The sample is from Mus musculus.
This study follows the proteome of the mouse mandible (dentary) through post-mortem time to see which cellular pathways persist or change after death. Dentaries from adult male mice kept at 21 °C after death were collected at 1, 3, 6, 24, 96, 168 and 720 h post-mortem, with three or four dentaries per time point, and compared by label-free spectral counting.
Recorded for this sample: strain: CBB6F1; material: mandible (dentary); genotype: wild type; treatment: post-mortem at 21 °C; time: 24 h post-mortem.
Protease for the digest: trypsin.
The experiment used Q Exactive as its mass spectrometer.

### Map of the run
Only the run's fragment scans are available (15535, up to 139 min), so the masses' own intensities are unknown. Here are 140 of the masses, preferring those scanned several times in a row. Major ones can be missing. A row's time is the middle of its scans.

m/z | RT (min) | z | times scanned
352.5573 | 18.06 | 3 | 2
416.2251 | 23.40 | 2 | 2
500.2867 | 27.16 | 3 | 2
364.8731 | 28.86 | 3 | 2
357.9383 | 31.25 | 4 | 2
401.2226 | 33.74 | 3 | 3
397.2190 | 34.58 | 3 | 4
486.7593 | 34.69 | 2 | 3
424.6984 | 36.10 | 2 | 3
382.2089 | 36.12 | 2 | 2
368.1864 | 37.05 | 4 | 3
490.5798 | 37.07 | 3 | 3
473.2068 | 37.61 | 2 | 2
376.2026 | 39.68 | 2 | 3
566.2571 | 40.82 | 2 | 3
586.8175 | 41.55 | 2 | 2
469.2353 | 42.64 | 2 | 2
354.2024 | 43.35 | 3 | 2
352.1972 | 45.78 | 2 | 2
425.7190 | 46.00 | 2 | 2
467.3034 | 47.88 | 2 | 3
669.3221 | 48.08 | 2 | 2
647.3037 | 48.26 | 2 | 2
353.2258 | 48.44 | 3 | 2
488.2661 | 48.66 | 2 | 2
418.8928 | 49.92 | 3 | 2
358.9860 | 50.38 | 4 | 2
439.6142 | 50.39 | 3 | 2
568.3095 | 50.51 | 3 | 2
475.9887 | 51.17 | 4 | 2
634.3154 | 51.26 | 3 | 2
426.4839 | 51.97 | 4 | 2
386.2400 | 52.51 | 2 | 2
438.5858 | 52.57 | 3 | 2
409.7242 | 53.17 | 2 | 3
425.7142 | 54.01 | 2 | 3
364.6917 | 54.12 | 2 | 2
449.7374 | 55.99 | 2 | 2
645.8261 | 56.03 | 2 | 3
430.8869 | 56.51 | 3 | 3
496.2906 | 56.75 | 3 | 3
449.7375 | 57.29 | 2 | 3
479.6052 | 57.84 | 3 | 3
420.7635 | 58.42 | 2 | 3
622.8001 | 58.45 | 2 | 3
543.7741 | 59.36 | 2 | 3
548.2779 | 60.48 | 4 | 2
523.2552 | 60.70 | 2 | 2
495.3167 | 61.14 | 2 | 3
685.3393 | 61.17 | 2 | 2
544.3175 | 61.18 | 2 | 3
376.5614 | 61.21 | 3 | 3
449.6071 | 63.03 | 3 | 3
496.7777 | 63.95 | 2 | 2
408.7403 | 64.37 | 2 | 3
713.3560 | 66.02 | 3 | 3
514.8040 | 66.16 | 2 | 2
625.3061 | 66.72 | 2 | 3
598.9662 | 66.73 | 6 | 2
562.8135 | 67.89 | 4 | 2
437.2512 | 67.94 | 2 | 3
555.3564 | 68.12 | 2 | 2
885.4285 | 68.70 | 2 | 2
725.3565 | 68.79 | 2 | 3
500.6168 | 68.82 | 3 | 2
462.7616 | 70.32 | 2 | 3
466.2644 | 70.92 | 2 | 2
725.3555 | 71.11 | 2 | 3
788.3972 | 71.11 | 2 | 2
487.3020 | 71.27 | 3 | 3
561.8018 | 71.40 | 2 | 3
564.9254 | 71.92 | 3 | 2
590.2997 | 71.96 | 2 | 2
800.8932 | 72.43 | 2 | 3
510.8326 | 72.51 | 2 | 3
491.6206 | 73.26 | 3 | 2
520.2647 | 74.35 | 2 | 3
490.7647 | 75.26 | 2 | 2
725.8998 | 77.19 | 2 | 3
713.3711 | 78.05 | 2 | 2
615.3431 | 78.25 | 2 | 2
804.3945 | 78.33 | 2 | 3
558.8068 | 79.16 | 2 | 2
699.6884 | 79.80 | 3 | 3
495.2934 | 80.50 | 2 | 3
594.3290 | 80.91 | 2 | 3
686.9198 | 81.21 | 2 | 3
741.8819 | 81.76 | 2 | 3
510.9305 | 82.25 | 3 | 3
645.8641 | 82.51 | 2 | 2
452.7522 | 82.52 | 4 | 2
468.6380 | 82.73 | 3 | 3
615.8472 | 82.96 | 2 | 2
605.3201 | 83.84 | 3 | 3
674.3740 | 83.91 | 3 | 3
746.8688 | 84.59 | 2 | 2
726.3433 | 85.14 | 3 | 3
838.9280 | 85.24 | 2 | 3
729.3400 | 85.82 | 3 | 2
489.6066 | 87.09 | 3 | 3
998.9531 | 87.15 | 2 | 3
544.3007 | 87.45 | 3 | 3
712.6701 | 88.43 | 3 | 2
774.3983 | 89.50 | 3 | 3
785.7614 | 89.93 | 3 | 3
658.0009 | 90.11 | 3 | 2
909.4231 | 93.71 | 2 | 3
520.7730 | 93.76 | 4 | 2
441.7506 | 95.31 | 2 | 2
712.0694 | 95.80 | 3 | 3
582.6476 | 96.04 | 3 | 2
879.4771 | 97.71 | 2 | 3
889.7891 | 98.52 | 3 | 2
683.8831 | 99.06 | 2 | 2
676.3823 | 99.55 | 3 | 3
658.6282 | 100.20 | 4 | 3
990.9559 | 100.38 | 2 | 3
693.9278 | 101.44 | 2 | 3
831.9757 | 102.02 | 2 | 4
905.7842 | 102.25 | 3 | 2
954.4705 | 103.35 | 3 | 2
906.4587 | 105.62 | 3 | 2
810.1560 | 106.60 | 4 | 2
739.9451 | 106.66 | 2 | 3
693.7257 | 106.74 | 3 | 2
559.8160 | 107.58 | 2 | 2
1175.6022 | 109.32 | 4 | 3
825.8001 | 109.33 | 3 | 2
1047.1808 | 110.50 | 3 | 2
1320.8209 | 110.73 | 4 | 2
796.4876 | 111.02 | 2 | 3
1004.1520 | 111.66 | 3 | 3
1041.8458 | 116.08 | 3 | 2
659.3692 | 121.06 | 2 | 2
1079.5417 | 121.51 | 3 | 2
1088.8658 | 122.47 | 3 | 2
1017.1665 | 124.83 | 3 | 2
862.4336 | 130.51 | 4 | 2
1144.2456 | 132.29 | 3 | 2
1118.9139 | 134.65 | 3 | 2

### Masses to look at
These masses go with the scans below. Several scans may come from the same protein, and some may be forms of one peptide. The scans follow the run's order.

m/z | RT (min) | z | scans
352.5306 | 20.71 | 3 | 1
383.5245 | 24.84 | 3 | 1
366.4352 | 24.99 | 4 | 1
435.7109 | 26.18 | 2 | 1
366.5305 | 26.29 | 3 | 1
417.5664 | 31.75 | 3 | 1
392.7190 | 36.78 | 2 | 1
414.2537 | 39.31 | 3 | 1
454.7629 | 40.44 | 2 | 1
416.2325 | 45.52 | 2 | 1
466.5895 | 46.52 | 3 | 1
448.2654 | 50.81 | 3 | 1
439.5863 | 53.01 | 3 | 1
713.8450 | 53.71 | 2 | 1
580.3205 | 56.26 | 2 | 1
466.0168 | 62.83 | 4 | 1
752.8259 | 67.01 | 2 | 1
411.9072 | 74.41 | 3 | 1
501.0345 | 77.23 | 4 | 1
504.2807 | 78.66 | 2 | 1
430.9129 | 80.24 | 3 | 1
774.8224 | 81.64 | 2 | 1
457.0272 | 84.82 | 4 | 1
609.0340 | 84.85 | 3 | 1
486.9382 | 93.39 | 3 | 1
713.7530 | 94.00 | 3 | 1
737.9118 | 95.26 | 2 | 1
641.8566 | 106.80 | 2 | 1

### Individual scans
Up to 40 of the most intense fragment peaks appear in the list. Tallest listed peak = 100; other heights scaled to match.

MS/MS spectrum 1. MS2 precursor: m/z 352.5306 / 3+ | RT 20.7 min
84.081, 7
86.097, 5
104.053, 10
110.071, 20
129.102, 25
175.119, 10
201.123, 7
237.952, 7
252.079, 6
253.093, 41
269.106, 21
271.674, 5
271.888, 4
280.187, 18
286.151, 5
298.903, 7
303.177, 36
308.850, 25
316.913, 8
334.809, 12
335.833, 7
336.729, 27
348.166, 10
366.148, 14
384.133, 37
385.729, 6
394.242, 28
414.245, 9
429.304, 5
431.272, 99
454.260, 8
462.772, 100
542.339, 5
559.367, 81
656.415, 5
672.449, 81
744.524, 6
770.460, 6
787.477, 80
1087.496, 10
Best candidate: MHDIKKQR (firm, 99%)
Peak labels:
m/z 175.119: y1
m/z 303.177: y2
m/z 431.272: y3
m/z 559.367: y4
m/z 280.187: y4(2+)
m/z 672.449: y5
m/z 336.729: y5(2+)
m/z 787.477: y6
m/z 394.242: y6(2+)
m/z 462.772: y7(2+)
m/z 308.850: y7(3+)
m/z 269.106: b2
m/z 384.133: b3
m/z 286.151: y2-NH3
m/z 414.245: y3-NH3
m/z 542.339: y4-NH3
m/z 271.674: y4-NH3(2+)
m/z 385.729: y6-NH3(2+)
m/z 454.260: y7-NH3(2+)
m/z 253.093: int. HD
m/z 84.081: Imm-K-NH3
m/z 86.097: Imm-L/I
m/z 104.053: Imm-M
m/z 110.071: Imm-H

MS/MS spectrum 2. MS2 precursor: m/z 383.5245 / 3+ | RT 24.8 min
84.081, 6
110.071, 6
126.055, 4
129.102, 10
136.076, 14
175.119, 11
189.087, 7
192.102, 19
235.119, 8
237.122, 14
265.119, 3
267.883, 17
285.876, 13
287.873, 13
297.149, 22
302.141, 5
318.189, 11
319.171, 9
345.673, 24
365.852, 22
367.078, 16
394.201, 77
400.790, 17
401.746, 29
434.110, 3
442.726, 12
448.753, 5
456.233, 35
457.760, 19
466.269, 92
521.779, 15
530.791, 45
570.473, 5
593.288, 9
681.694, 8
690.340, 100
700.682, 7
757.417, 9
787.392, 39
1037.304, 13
Best candidate: YTPPPHHSGR (firm, 99%)
Peak labels:
m/z 175.119: y1
m/z 319.171: y3
m/z 456.233: y4
m/z 593.288: y5
m/z 297.149: y5(2+)
m/z 690.340: y6
m/z 345.673: y6(2+)
m/z 787.392: y7
m/z 394.201: y7(2+)
m/z 442.726: y8(2+)
m/z 265.119: b2
m/z 302.141: y3-NH3
m/z 237.122: a2
m/z 235.119: int. PH
m/z 110.071: Imm-H
m/z 136.076: Imm-Y

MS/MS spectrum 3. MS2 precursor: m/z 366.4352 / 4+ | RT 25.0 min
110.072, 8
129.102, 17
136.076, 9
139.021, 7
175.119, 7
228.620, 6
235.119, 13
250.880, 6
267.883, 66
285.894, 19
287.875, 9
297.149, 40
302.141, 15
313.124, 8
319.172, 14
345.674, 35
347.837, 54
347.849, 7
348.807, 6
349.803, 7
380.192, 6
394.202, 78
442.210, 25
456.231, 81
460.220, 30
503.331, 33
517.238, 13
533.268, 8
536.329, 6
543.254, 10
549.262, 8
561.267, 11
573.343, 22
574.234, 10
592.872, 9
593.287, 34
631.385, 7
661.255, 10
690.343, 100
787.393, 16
Compared with scan 2, the neutral mass is about 314.16 Da heavier. The peaks in common include scan 2's y3, y4, y5, y5(2+), y6, y6(2+), y7 and y7(2+).
Best candidate: EGKYTPPPHHSGR (firm, 99%)
Peak labels:
m/z 175.119: y1
m/z 319.172: y3
m/z 456.231: y4
m/z 228.620: y4(2+)
m/z 593.287: y5
m/z 297.149: y5(2+)
m/z 690.343: y6
m/z 345.674: y6(2+)
m/z 787.393: y7
m/z 394.202: y7(2+)
m/z 302.141: y3-NH3
m/z 460.220: b4-H2O
m/z 561.267: b5-H2O
m/z 235.119: int. PH
m/z 110.072: Imm-H
m/z 136.076: Imm-Y

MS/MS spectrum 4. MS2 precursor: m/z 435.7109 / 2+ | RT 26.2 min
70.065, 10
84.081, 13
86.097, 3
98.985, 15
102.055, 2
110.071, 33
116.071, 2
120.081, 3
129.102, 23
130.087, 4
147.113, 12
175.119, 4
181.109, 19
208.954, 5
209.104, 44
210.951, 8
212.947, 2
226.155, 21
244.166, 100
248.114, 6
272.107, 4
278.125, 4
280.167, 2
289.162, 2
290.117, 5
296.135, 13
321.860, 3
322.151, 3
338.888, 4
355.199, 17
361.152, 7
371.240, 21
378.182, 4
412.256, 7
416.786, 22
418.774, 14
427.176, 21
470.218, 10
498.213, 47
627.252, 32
Best candidate: HASMAEPK (firm, 99%)
Peak labels:
m/z 147.113: y1
m/z 244.166: y2
m/z 209.104: b2
m/z 296.135: b3
m/z 427.176: b4
m/z 498.213: b5
m/z 627.252: b6
m/z 129.102: y1-H2O
m/z 130.087: y1-NH3
m/z 226.155: y2-H2O
m/z 355.199: y3-H2O
m/z 278.125: b3-H2O
m/z 181.109: a2
m/z 470.218: a5
m/z 272.107: int. ASM-H2O
m/z 290.117: int. ASM
m/z 361.152: int. ASMA
m/z 70.065: Imm-P
m/z 84.081: Imm-K-NH3
m/z 102.055: Imm-E
m/z 110.071: Imm-H

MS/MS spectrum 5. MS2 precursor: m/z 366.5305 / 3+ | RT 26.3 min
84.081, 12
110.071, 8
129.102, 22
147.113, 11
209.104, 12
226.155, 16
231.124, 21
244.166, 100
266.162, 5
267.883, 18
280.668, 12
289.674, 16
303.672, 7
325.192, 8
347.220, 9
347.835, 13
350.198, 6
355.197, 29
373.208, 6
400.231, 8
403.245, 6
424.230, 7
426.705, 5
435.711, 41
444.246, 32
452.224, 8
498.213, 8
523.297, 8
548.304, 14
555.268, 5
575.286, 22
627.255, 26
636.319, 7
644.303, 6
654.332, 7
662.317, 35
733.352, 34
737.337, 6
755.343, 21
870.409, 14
Compared with scan 4, the neutral mass is about 227.16 Da heavier. Shared peaks include that scan's y1 and y2. Moved by the same mass: that scan's b3 to 523.297 (b5 here), b4 to 654.332 (b6 here).
Best candidate: VKHASMAEPK (firm, 99%)
Peak labels:
m/z 147.113: y1
m/z 244.166: y2
m/z 373.208: y3
m/z 444.246: y4
m/z 575.286: y5
m/z 662.317: y6
m/z 733.352: y7
m/z 870.409: y8
m/z 435.711: y8(2+)
m/z 523.297: b5
m/z 654.332: b6
m/z 129.102: y1-H2O
m/z 226.155: y2-H2O
m/z 355.197: y3-H2O
m/z 644.303: y6-H2O
m/z 426.705: y8-H2O(2+)
m/z 347.220: b3-H2O
m/z 209.104: int. HA
m/z 266.162: int. KH
m/z 424.230: int. KHAS
m/z 84.081: Imm-K-NH3
m/z 110.071: Imm-H

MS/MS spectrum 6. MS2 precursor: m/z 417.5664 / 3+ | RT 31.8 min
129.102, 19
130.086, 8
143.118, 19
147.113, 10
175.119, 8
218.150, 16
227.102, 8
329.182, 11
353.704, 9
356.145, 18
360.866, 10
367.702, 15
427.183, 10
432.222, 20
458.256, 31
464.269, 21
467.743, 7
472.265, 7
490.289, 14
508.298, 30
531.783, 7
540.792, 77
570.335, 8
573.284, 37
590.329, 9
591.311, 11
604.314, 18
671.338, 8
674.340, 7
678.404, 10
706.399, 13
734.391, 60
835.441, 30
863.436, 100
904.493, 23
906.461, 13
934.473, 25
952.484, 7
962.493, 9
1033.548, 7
Best candidate: AVHRITPEEAK (firm, 99%)
Peak labels:
m/z 147.113: y1
m/z 218.150: y2
m/z 573.284: y5
m/z 674.340: y6
m/z 472.265: y8(2+)
m/z 540.792: y9(2+)
m/z 360.866: y9(3+)
m/z 590.329: y10(2+)
m/z 464.269: b4
m/z 678.404: b6
m/z 904.493: b8
m/z 1033.548: b9
m/z 129.102: y1-H2O
m/z 130.086: y1-NH3
m/z 329.182: y3-H2O
m/z 531.783: y9-H2O(2+)
m/z 143.118: a2
m/z 356.145: int. PEE
m/z 427.183: int. PEEA
m/z 508.298: int. HRIT

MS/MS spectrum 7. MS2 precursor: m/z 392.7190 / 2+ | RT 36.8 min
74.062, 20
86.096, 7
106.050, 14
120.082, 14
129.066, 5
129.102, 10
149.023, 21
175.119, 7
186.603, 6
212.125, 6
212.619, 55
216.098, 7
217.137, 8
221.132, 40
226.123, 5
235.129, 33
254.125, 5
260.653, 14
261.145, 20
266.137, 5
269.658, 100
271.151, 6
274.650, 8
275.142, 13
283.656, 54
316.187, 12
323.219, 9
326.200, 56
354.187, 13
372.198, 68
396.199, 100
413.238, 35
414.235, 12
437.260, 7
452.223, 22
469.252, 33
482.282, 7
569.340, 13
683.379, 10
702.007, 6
Best candidate: TNRPPLS (firm, 99%)
Peak labels:
m/z 106.050: y1
m/z 316.187: y3
m/z 413.238: y4
m/z 569.340: y5
m/z 683.379: y6
m/z 216.098: b2
m/z 372.198: b3
m/z 469.252: b4
m/z 235.129: b4(2+)
m/z 283.656: b5(2+)
m/z 354.187: b3-H2O
m/z 452.223: b4-NH3
m/z 226.123: b4-H2O(2+)
m/z 274.650: b5-H2O(2+)
m/z 275.142: b5-NH3(2+)
m/z 74.062: a1
m/z 271.151: int. NR
m/z 86.096: Imm-L/I

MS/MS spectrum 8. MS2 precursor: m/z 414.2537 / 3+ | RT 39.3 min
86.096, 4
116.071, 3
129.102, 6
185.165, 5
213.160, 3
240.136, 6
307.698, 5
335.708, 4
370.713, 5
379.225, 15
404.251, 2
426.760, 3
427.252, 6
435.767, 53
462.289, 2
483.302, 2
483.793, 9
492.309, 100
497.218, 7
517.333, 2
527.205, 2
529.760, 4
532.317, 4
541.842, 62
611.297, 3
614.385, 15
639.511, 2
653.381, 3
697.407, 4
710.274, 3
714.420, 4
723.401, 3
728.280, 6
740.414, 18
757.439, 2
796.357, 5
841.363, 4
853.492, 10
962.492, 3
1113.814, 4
Best candidate: GTVLLSGPRKGR (good, 90%)
Peak labels:
m/z 335.708: y6(2+)
m/z 757.439: y7
m/z 379.225: y7(2+)
m/z 435.767: y8(2+)
m/z 492.309: y9(2+)
m/z 541.842: y10(2+)
m/z 653.381: y6-NH3
m/z 740.414: y7-NH3
m/z 370.713: y7-NH3(2+)
m/z 853.492: y8-NH3
m/z 426.760: y8-H2O(2+)
m/z 427.252: y8-NH3(2+)
m/z 483.302: y9-H2O(2+)
m/z 483.793: y9-NH3(2+)
m/z 240.136: b3-H2O
m/z 185.165: int. VL-CO
m/z 213.160: int. VL
m/z 86.096: Imm-L/I

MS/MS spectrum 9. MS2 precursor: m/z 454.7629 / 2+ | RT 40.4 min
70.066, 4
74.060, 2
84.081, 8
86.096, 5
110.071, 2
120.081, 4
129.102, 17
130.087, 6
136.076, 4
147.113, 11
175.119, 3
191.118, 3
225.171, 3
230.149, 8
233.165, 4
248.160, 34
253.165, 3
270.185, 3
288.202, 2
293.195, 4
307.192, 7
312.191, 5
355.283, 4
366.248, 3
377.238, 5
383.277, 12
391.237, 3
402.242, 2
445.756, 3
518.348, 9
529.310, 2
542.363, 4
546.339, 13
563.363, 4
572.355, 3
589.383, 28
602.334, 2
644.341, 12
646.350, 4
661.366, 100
Best candidate: RLIYDTK (good, 95%)
Peak labels:
m/z 147.113: y1
m/z 248.160: y2
m/z 383.277: b3
m/z 546.339: b4
m/z 661.366: b5
m/z 129.102: y1-H2O
m/z 130.087: y1-NH3
m/z 230.149: y2-H2O
m/z 253.165: b2-NH3
m/z 366.248: b3-NH3
m/z 529.310: b4-NH3
m/z 644.341: b5-NH3
m/z 355.283: a3
m/z 518.348: a4
m/z 445.756: prec-H2O(2+)
m/z 74.060: Imm-T
m/z 84.081: Imm-K-NH3
m/z 86.096: Imm-L/I
m/z 136.076: Imm-Y

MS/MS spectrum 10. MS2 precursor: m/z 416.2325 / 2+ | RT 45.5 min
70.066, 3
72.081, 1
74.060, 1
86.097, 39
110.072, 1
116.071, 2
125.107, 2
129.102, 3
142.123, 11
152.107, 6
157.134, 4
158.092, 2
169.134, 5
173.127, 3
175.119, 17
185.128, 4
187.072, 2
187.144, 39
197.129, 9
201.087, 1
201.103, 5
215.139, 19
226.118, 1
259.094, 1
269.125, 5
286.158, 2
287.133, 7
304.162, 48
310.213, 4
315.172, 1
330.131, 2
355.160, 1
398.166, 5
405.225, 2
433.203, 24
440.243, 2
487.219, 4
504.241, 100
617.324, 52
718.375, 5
Best candidate: LTIAEER (firm, 99%)
Peak labels:
m/z 175.119: y1
m/z 304.162: y2
m/z 433.203: y3
m/z 504.241: y4
m/z 617.324: y5
m/z 718.375: y6
m/z 215.139: b2
m/z 158.092: y1-NH3
m/z 287.133: y2-NH3
m/z 487.219: y4-NH3
m/z 197.129: b2-H2O
m/z 310.213: b3-H2O
m/z 187.144: a2
m/z 157.134: int. IA-CO
m/z 185.128: int. IA
m/z 201.087: int. AE
m/z 259.094: int. EE
m/z 330.131: int. AEE
m/z 74.060: Imm-T
m/z 86.097: Imm-L/I

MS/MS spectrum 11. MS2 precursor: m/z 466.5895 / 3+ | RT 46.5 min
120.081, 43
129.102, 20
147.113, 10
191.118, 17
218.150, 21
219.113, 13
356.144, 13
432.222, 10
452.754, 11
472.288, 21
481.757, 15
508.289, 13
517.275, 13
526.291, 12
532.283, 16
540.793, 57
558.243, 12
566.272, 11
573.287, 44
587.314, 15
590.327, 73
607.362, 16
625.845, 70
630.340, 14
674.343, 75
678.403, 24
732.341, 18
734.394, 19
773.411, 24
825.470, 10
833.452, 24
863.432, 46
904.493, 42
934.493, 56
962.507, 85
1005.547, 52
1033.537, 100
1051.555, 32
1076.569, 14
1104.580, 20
Compared with scan 6, the neutral mass is about 147.07 Da heavier. The peaks in common include scan 6's y1, y2, y5, y9(2+) and y10(2+). Moved by the same mass: scan 6's b6 to 825.470 (b7 here).
Best candidate: FAVHRITPEEAK (firm, 99%)
Peak labels:
m/z 147.113: y1
m/z 218.150: y2
m/z 573.287: y5
m/z 540.793: y9(2+)
m/z 590.327: y10(2+)
m/z 625.845: y11(2+)
m/z 219.113: b2
m/z 825.470: b7
m/z 526.291: b9(2+)
m/z 129.102: y1-H2O
m/z 532.283: y9-NH3(2+)
m/z 191.118: a2
m/z 356.144: int. PEE
m/z 120.081: Imm-F

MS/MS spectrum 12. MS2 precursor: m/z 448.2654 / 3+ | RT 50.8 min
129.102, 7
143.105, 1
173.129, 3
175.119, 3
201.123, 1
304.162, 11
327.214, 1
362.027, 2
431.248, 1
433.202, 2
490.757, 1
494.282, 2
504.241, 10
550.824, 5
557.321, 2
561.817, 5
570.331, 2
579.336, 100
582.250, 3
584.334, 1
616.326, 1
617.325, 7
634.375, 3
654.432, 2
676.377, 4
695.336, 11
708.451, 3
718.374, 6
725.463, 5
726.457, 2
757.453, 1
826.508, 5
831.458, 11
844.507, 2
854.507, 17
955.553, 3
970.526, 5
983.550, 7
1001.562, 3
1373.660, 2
Compared with scan 10, this peptide measures about 511.32 Da heavier. Recurring here: scan 10's y1, y2, y3, y4, y5 and y6. Shifted by that mass: that scan's b2 to 726.457 (b7 here).
Best candidate: GKGIRLTIAEER (firm, 99%)
Peak labels:
m/z 175.119: y1
m/z 304.162: y2
m/z 433.202: y3
m/z 504.241: y4
m/z 617.325: y5
m/z 718.374: y6
m/z 831.458: y7
m/z 494.282: y8(2+)
m/z 550.824: y9(2+)
m/z 579.336: y10(2+)
m/z 726.457: b7
m/z 970.526: y8-NH3
m/z 570.331: y10-H2O(2+)
m/z 634.375: y11-H2O(2+)
m/z 708.451: b7-H2O
m/z 327.214: int. GIR

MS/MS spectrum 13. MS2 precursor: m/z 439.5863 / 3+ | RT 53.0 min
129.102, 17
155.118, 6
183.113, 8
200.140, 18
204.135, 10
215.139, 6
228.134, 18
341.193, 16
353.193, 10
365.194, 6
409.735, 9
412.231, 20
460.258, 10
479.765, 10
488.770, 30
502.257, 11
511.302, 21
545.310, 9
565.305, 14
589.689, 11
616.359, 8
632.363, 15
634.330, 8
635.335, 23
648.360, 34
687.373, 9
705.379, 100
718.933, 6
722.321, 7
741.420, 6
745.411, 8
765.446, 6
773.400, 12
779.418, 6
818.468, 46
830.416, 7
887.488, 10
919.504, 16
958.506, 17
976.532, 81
Best candidate: INIGTIGHVAHGK (firm, 99%)
Peak labels:
m/z 204.135: y2
m/z 341.193: y3
m/z 412.231: y4
m/z 511.302: y5
m/z 648.360: y6
m/z 705.379: y7
m/z 353.193: y7(2+)
m/z 818.468: y8
m/z 409.735: y8(2+)
m/z 919.504: y9
m/z 460.258: y9(2+)
m/z 976.532: y10
m/z 488.770: y10(2+)
m/z 545.310: y11(2+)
m/z 228.134: b2
m/z 129.102: y1-H2O
m/z 479.765: y10-H2O(2+)
m/z 200.140: a2
m/z 215.139: int. TI
m/z 365.194: int. GHVA

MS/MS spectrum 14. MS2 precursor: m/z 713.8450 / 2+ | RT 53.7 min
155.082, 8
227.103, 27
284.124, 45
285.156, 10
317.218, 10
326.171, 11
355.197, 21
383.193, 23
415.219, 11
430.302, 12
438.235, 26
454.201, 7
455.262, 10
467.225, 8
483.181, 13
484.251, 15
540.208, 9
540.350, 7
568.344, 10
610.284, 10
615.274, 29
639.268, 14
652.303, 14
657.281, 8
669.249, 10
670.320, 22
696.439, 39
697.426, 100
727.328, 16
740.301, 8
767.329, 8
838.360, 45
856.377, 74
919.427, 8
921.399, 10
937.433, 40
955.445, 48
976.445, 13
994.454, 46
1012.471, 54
Best candidate: VAQGQGEGEVGPEVA (good, 90%)
Peak labels:
m/z 415.219: y4
m/z 484.251: b5
m/z 670.320: b7
m/z 727.328: b8
m/z 856.377: b9
m/z 955.445: b10
m/z 1012.471: b11
m/z 467.225: b5-NH3
m/z 652.303: b7-H2O
m/z 838.360: b9-H2O
m/z 937.433: b10-H2O
m/z 994.454: b11-H2O
m/z 155.082: int. GP
m/z 227.103: int. PE
m/z 284.124: int. GPE
m/z 326.171: int. PEV
m/z 383.193: int. EVGP

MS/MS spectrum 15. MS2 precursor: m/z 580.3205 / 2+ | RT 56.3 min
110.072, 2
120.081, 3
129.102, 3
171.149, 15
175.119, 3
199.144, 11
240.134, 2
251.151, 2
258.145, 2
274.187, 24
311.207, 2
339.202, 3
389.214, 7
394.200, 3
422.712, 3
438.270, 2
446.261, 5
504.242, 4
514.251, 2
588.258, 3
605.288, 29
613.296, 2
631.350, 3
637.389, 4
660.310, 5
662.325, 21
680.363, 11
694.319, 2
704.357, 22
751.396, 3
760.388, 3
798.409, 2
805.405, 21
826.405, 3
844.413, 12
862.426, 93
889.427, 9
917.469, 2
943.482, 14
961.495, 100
Best candidate: VVVGTVTDDVR (firm, 99%)
Peak labels:
m/z 175.119: y1
m/z 274.187: y2
m/z 389.214: y3
m/z 504.242: y4
m/z 605.288: y5
m/z 704.357: y6
m/z 805.405: y7
m/z 862.426: y8
m/z 961.495: y9
m/z 199.144: b2
m/z 588.258: y5-NH3
m/z 394.200: y7-H2O(2+)
m/z 844.413: y8-H2O
m/z 422.712: y8-H2O(2+)
m/z 943.482: y9-H2O
m/z 438.270: b5-H2O
m/z 171.149: a2
m/z 240.134: int. VGT-H2O
m/z 258.145: int. VGT

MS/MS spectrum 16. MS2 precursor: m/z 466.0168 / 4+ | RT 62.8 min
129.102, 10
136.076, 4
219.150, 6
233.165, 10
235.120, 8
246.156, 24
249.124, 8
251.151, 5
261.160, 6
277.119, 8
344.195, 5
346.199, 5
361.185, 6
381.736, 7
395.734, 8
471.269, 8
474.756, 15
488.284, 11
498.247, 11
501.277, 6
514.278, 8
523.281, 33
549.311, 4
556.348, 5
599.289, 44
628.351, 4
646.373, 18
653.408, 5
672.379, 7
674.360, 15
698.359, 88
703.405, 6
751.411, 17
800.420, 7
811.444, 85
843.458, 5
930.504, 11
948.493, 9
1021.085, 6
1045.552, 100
Best candidate: IFVGTKGIPHLVTHDAR (firm, 99%)
Peak labels:
m/z 246.156: y2
m/z 361.185: y3
m/z 498.247: y4
m/z 599.289: y5
m/z 698.359: y6
m/z 811.444: y7
m/z 948.493: y8
m/z 474.756: y8(2+)
m/z 1045.552: y9
m/z 523.281: y9(2+)
m/z 672.379: y12(2+)
m/z 751.411: y14(2+)
m/z 501.277: y14(3+)
m/z 261.160: b2
m/z 703.405: b7
m/z 930.504: y8-H2O
m/z 514.278: y9-H2O(2+)
m/z 233.165: a2
m/z 235.120: int. PH
m/z 251.151: int. HL
m/z 344.195: int. GTKG

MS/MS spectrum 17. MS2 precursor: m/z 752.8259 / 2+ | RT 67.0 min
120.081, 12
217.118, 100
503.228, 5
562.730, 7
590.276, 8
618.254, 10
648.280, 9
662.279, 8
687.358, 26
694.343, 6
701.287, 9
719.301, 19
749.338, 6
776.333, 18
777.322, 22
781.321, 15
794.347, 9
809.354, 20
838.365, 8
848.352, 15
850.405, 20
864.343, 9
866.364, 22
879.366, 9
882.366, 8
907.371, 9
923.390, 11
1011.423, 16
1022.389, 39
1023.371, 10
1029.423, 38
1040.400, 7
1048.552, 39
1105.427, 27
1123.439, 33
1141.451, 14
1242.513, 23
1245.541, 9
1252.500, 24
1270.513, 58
Best candidate: QMYGKGEMDTFPT (good, 90%)
Peak labels:
m/z 217.118: y2
m/z 1245.541: y11
m/z 794.347: b7
m/z 1040.400: b9
m/z 1141.451: b10
m/z 879.366: y8-H2O
m/z 590.276: b5-H2O
m/z 648.280: b6-NH3
m/z 776.333: b7-H2O
m/z 777.322: b7-NH3
m/z 907.371: b8-H2O
m/z 1022.389: b9-H2O
m/z 1023.371: b9-NH3
m/z 1123.439: b10-H2O
m/z 562.730: b10-NH3(2+)
m/z 1270.513: b11-H2O
m/z 120.081: Imm-F

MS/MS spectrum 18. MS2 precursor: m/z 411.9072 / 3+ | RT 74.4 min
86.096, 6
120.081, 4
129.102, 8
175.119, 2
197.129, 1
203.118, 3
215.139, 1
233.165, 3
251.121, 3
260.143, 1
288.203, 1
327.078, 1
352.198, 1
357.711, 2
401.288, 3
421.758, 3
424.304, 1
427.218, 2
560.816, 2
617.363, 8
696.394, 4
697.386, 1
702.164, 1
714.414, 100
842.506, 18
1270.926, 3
Best candidate: IFMKPSELLR (firm, 99%)
Peak labels:
m/z 175.119: y1
m/z 288.203: y2
m/z 401.288: y3
m/z 617.363: y5
m/z 714.414: y6
m/z 357.711: y6(2+)
m/z 842.506: y7
m/z 421.758: y7(2+)
m/z 560.816: y9(2+)
m/z 697.386: y6-NH3
m/z 233.165: a2
m/z 260.143: int. MK
m/z 427.218: int. PSEL
m/z 86.096: Imm-L/I
m/z 120.081: Imm-F

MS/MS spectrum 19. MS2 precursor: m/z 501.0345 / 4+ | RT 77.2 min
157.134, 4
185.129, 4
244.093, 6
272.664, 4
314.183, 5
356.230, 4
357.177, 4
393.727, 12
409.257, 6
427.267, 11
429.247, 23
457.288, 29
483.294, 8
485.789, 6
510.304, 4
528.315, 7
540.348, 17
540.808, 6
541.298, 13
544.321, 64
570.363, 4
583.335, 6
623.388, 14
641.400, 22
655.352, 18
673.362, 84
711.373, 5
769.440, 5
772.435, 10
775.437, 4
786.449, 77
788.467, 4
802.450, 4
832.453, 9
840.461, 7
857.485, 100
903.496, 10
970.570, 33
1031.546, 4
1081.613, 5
Best candidate: AGGKILTFDQLALESPKGR (firm, 99%)
Peak labels:
m/z 457.288: y4
m/z 544.321: y5
m/z 272.664: y5(2+)
m/z 673.362: y6
m/z 786.449: y7
m/z 393.727: y7(2+)
m/z 857.485: y8
m/z 429.247: y8(2+)
m/z 970.570: y9
m/z 485.789: y9(2+)
m/z 314.183: b4
m/z 427.267: b5
m/z 540.348: b6
m/z 641.400: b7
m/z 788.467: b8
m/z 903.496: b9
m/z 1031.546: b10
m/z 655.352: y6-H2O
m/z 840.461: y8-NH3
m/z 540.808: y10-H2O(2+)
m/z 409.257: b5-H2O
m/z 623.388: b7-H2O
m/z 157.134: int. LA-CO
m/z 185.129: int. LA
m/z 244.093: int. DQ
m/z 356.230: int. GGKI
m/z 357.177: int. DQL

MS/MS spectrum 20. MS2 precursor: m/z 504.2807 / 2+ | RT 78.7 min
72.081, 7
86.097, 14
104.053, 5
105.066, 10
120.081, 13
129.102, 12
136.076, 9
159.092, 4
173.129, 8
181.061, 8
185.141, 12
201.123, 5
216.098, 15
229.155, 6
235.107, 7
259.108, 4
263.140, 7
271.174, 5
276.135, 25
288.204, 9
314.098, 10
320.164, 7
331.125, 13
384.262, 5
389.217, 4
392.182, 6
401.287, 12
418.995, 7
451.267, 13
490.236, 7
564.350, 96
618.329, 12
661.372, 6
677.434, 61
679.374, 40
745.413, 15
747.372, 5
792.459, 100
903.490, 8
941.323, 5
Best candidate: SQDIYLRL (firm, 99%)
Peak labels:
m/z 288.204: y2
m/z 401.287: y3
m/z 564.350: y4
m/z 677.434: y5
m/z 792.459: y6
m/z 216.098: b2
m/z 331.125: b3
m/z 271.174: y2-NH3
m/z 384.262: y3-NH3
m/z 903.490: y7-NH3
m/z 314.098: b3-NH3
m/z 392.182: int. DIY
m/z 86.097: Imm-L/I
m/z 136.076: Imm-Y

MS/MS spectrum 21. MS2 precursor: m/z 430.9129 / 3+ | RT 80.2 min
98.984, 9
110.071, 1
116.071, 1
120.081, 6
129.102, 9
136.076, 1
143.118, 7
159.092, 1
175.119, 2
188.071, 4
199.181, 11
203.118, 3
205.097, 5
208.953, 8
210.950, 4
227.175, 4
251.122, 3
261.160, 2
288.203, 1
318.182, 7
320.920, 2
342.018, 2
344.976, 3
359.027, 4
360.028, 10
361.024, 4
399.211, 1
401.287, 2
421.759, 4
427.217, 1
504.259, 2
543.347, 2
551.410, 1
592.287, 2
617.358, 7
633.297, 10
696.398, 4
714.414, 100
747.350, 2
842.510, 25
Against scan 18, this peptide measures about 57.02 Da heavier. The peaks in common include scan 18's y1, y2, y3, y5, y6, y7 and y7(2+).
Best candidate: GIFMKPSELLR (firm, 98%)
Peak labels:
m/z 175.119: y1
m/z 288.203: y2
m/z 401.287: y3
m/z 617.358: y5
m/z 714.414: y6
m/z 842.510: y7
m/z 421.759: y7(2+)
m/z 318.182: b3
m/z 696.398: y6-H2O
m/z 143.118: a2
m/z 199.181: int. LL-CO
m/z 227.175: int. LL
m/z 261.160: int. IF
m/z 427.217: int. PSEL
m/z 120.081: Imm-F

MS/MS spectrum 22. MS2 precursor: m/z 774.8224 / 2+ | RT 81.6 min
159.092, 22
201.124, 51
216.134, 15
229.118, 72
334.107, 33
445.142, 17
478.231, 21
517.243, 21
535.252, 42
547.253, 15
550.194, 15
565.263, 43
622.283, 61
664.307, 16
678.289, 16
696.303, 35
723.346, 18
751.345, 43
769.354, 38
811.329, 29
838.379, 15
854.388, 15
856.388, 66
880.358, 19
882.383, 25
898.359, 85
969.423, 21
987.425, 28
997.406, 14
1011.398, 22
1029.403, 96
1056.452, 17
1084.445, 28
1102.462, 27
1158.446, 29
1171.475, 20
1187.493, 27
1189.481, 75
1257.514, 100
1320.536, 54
Best candidate: VEMSDMSFSKDWS (firm, 99%)
Peak labels:
m/z 535.252: y4
m/z 622.283: y5
m/z 769.354: y6
m/z 856.388: y7
m/z 987.425: y8
m/z 1102.462: y9
m/z 1189.481: y10
m/z 1320.536: y11
m/z 229.118: b2
m/z 1257.514: b11
m/z 517.243: y4-H2O
m/z 751.345: y6-H2O
m/z 838.379: y7-H2O
m/z 969.423: y8-H2O
m/z 1084.445: y9-H2O
m/z 1171.475: y10-H2O
m/z 201.124: a2
m/z 216.134: int. SK
m/z 334.107: int. MSD
m/z 478.231: int. FSKD
m/z 159.092: Imm-W

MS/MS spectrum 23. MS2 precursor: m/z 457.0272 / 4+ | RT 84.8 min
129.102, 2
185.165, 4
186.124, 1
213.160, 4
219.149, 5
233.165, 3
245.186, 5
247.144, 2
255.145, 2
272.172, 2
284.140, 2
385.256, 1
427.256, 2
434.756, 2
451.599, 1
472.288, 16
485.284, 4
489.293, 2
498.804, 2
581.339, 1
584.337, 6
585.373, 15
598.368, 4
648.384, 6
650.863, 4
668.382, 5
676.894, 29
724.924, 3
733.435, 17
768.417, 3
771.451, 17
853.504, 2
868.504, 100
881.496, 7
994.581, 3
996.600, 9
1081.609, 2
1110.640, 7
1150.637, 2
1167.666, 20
Best candidate: IFVIGKGNKPWISLPR (firm, 98%)
Peak labels:
m/z 272.172: y2
m/z 385.256: y3
m/z 472.288: y4
m/z 585.373: y5
m/z 771.451: y6
m/z 868.504: y7
m/z 434.756: y7(2+)
m/z 996.600: y8
m/z 498.804: y8(2+)
m/z 1110.640: y9
m/z 1167.666: y10
m/z 584.337: y10(2+)
m/z 648.384: y11(2+)
m/z 676.894: y12(2+)
m/z 451.599: y12(3+)
m/z 733.435: y13(2+)
m/z 489.293: y13(3+)
m/z 255.145: y2-NH3
m/z 1150.637: y10-NH3
m/z 668.382: y12-NH3(2+)
m/z 724.924: y13-NH3(2+)
m/z 233.165: a2
m/z 185.165: int. VI-CO
m/z 186.124: int. GK
m/z 213.160: int. VI
m/z 219.149: int. FV-CO
m/z 247.144: int. FV
m/z 284.140: int. PW

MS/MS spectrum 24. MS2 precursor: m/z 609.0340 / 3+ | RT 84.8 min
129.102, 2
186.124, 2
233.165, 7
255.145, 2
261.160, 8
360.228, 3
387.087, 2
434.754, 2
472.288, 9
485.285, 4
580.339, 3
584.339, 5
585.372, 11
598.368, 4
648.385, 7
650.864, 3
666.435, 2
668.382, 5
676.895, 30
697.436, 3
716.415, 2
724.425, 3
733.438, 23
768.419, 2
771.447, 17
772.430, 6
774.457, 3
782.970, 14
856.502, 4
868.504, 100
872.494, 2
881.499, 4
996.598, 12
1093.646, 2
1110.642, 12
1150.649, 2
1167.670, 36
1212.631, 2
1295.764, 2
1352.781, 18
The same neutral mass as scan 23, at another charge and at about the same time. Shared peaks include that scan's y7(2+), y8, y9, y10, y10(2+), y11(2+), y12(2+) and y13(2+).
Best candidate: IFVIGKGNKPWISLPR (firm, 99%)
Peak labels:
m/z 472.288: y4
m/z 585.372: y5
m/z 771.447: y6
m/z 868.504: y7
m/z 434.754: y7(2+)
m/z 996.598: y8
m/z 1110.642: y9
m/z 1167.670: y10
m/z 584.339: y10(2+)
m/z 1295.764: y11
m/z 648.385: y11(2+)
m/z 1352.781: y12
m/z 676.895: y12(2+)
m/z 733.438: y13(2+)
m/z 782.970: y14(2+)
m/z 856.502: y15(2+)
m/z 261.160: b2
m/z 360.228: b3
m/z 255.145: y2-NH3
m/z 1150.649: y10-NH3
m/z 668.382: y12-NH3(2+)
m/z 724.425: y13-H2O(2+)
m/z 774.457: y14-NH3(2+)
m/z 697.436: b7-H2O
m/z 233.165: a2
m/z 186.124: int. GK

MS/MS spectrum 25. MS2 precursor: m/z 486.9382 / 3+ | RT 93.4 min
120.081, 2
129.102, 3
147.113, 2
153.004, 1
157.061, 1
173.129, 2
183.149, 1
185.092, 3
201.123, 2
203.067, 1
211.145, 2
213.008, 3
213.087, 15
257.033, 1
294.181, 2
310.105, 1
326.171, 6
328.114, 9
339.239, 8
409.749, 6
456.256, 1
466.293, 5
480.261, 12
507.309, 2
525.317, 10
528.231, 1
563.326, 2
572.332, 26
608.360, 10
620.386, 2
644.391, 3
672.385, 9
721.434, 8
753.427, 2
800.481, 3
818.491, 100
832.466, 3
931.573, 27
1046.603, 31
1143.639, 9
Best candidate: ISDPDLPLKWFK (firm, 99%)
Peak labels:
m/z 147.113: y1
m/z 294.181: y2
m/z 480.261: y3
m/z 608.360: y4
m/z 721.434: y5
m/z 818.491: y6
m/z 409.749: y6(2+)
m/z 931.573: y7
m/z 466.293: y7(2+)
m/z 1046.603: y8
m/z 572.332: y9(2+)
m/z 201.123: b2
m/z 528.231: b5
m/z 129.102: y1-H2O
m/z 563.326: y9-H2O(2+)
m/z 173.129: a2
m/z 183.149: int. LP-CO
m/z 185.092: int. DP-CO
m/z 203.067: int. SD
m/z 211.145: int. LP
m/z 213.087: int. DP
m/z 326.171: int. PDL
m/z 328.114: int. DPD
m/z 339.239: int. PLK
m/z 525.317: int. PLKW
m/z 672.385: int. PLKWF
m/z 120.081: Imm-F

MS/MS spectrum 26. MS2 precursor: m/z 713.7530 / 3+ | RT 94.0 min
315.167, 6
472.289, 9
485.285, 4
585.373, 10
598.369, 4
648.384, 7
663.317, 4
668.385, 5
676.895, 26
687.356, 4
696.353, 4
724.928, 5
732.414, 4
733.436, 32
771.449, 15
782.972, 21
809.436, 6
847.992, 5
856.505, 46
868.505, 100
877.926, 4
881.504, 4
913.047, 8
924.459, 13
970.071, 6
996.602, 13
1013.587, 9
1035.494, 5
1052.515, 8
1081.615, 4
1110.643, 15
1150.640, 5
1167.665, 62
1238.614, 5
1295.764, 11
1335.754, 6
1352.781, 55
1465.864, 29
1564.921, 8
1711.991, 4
Compared with scan 24, this peptide measures about 314.16 Da heavier. The peaks in common include that scan's y10, y11, y11(2+), y12, y12(2+), y13(2+), y14(2+) and y15(2+).
Best candidate: LSNIFVIGKGNKPWISLPR (firm, 99%)
Peak labels:
m/z 472.289: y4
m/z 585.373: y5
m/z 771.449: y6
m/z 868.505: y7
m/z 996.602: y8
m/z 1110.643: y9
m/z 1167.665: y10
m/z 1295.764: y11
m/z 648.384: y11(2+)
m/z 1352.781: y12
m/z 676.895: y12(2+)
m/z 1465.864: y13
m/z 733.436: y13(2+)
m/z 1564.921: y14
m/z 782.972: y14(2+)
m/z 1711.991: y15
m/z 856.505: y15(2+)
m/z 913.047: y16(2+)
m/z 970.071: y17(2+)
m/z 1013.587: y18(2+)
m/z 315.167: b3
m/z 1150.640: y10-NH3
m/z 1335.754: y12-NH3
m/z 668.385: y12-NH3(2+)
m/z 724.928: y13-NH3(2+)
m/z 847.992: y15-NH3(2+)

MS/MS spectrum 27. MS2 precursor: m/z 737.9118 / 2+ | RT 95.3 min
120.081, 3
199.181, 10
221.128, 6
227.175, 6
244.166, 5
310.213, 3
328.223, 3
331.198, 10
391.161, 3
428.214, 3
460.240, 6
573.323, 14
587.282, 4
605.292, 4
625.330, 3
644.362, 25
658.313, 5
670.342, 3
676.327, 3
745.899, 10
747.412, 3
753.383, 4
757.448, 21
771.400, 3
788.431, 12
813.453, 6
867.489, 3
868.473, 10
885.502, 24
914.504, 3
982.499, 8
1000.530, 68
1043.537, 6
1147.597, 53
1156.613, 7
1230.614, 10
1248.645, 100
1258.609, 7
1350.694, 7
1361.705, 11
Best candidate: ILTFDQLALESPK (firm, 99%)
Peak labels:
m/z 244.166: y2
m/z 331.198: y3
m/z 460.240: y4
m/z 573.323: y5
m/z 644.362: y6
m/z 757.448: y7
m/z 885.502: y8
m/z 1000.530: y9
m/z 1147.597: y10
m/z 1248.645: y11
m/z 227.175: b2
m/z 328.223: b3
m/z 867.489: y8-H2O
m/z 868.473: y8-NH3
m/z 310.213: b3-H2O
m/z 813.453: b7-H2O
m/z 199.181: a2
m/z 391.161: int. FDQ
m/z 428.214: int. DQLA
m/z 120.081: Imm-F

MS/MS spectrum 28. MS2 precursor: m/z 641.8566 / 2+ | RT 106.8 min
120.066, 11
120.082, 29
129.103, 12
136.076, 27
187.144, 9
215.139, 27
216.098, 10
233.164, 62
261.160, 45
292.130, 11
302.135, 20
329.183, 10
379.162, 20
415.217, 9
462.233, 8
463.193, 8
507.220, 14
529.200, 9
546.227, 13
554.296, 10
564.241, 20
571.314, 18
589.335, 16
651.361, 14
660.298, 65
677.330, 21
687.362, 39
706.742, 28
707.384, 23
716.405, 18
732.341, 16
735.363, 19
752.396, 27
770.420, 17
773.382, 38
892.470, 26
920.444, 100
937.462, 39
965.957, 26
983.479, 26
Best candidate: FLITNYQGILT (firm, 99%)
Peak labels:
m/z 120.066: y1
m/z 261.160: b2
m/z 589.335: b5
m/z 752.396: b6
m/z 937.462: b8
m/z 215.139: y2-H2O
m/z 571.314: b5-H2O
m/z 735.363: b6-NH3
m/z 920.444: b8-NH3
m/z 233.164: a2
m/z 216.098: int. TN
m/z 292.130: int. YQ
m/z 329.183: int. ITN
m/z 379.162: int. TNY
m/z 462.233: int. YQGI
m/z 463.193: int. NYQG
m/z 507.220: int. TNYQ
m/z 120.082: Imm-F
m/z 136.076: Imm-Y

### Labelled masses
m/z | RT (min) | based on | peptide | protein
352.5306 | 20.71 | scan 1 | MHDIKKQR | Ndufs5
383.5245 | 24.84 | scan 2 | YTPPPHHSGR | Ndufs5
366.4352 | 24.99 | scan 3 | EGKYTPPPHHSGR | Ndufs5
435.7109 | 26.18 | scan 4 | HASMAEPK | B2m
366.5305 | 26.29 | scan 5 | VKHASMAEPK | B2m
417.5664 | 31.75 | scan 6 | AVHRITPEEAK | Rps4x
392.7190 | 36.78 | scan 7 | TNRPPLS | Rpl18
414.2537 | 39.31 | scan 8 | GTVLLSGPRKGR | Rpl18
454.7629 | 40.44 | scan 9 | RLIYDTK | Rps4x
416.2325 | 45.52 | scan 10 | LTIAEER | Rps4x
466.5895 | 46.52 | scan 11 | FAVHRITPEEAK | Rps4x
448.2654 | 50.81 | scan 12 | GKGIRLTIAEER | Rps4x
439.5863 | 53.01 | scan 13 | INIGTIGHVAHGK | Eif2s3x (or a close relative)
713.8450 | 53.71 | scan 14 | VAQGQGEGEVGPEVA | Ndufb7
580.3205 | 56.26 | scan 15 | VVVGTVTDDVR | Rpl18
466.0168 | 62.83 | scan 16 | IFVGTKGIPHLVTHDAR | Rps4x
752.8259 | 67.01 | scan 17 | QMYGKGEMDTFPT | Atp5pf
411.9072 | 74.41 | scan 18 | IFMKPSELLR | Sdf2
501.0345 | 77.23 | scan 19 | AGGKILTFDQLALESPKGR | Rpl18
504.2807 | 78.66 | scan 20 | SQDIYLRL | Rpl18
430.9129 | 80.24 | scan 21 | GIFMKPSELLR | Sdf2
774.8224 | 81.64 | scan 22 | VEMSDMSFSKDWS | B2m
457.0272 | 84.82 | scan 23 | IFVIGKGNKPWISLPR | Rps4x
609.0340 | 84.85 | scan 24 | IFVIGKGNKPWISLPR | Rps4x
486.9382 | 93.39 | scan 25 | ISDPDLPLKWFK | Mybpc2
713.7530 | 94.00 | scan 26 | LSNIFVIGKGNKPWISLPR | Rps4x
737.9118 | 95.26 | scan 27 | ILTFDQLALESPK | Rpl18
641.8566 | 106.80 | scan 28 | FLITNYQGILT | Mybpc2

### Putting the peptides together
- Scans 1, 2 and 3: 3 peptides of NADH dehydrogenase [ubiquinone] iron-sulfur protein 5 (Ndufs5, Q99LY9). These scans cover residues 76-83 and 89-101 of its 106 residues.
- Scans 4, 5 and 22: 3 peptides of Beta-2-microglobulin (B2m, P01887). These scans cover residues 69-81 and 102-111 of its 119 residues.
- Scans 6, 9, 10, 11, 12, 16, 23, 24 and 26: 8 peptides of Small ribosomal subunit protein eS4 (Rps4x, P62702). These scans cover residues 100-106, 109-120, 129-145 and 222-252 of its 263 residues.
- Scans 7, 8, 15, 19, 20 and 27: 6 peptides of Large ribosomal subunit protein eL18 (Rpl18, P35980). These scans cover residues 20-27, 56-62, 81-91 and 116-146 of its 188 residues.
- Scans 18 and 21: 2 peptides of Stromal cell-derived factor 2 (Sdf2, Q9DCT5). These scans cover residues 193-203 of its 211 residues.
- Scans 25 and 28: 2 peptides of Myosin-binding protein C, fast-type (Mybpc2, Q5XKE0). These scans cover residues 275-286 and 1089-1099 of its 1136 residues.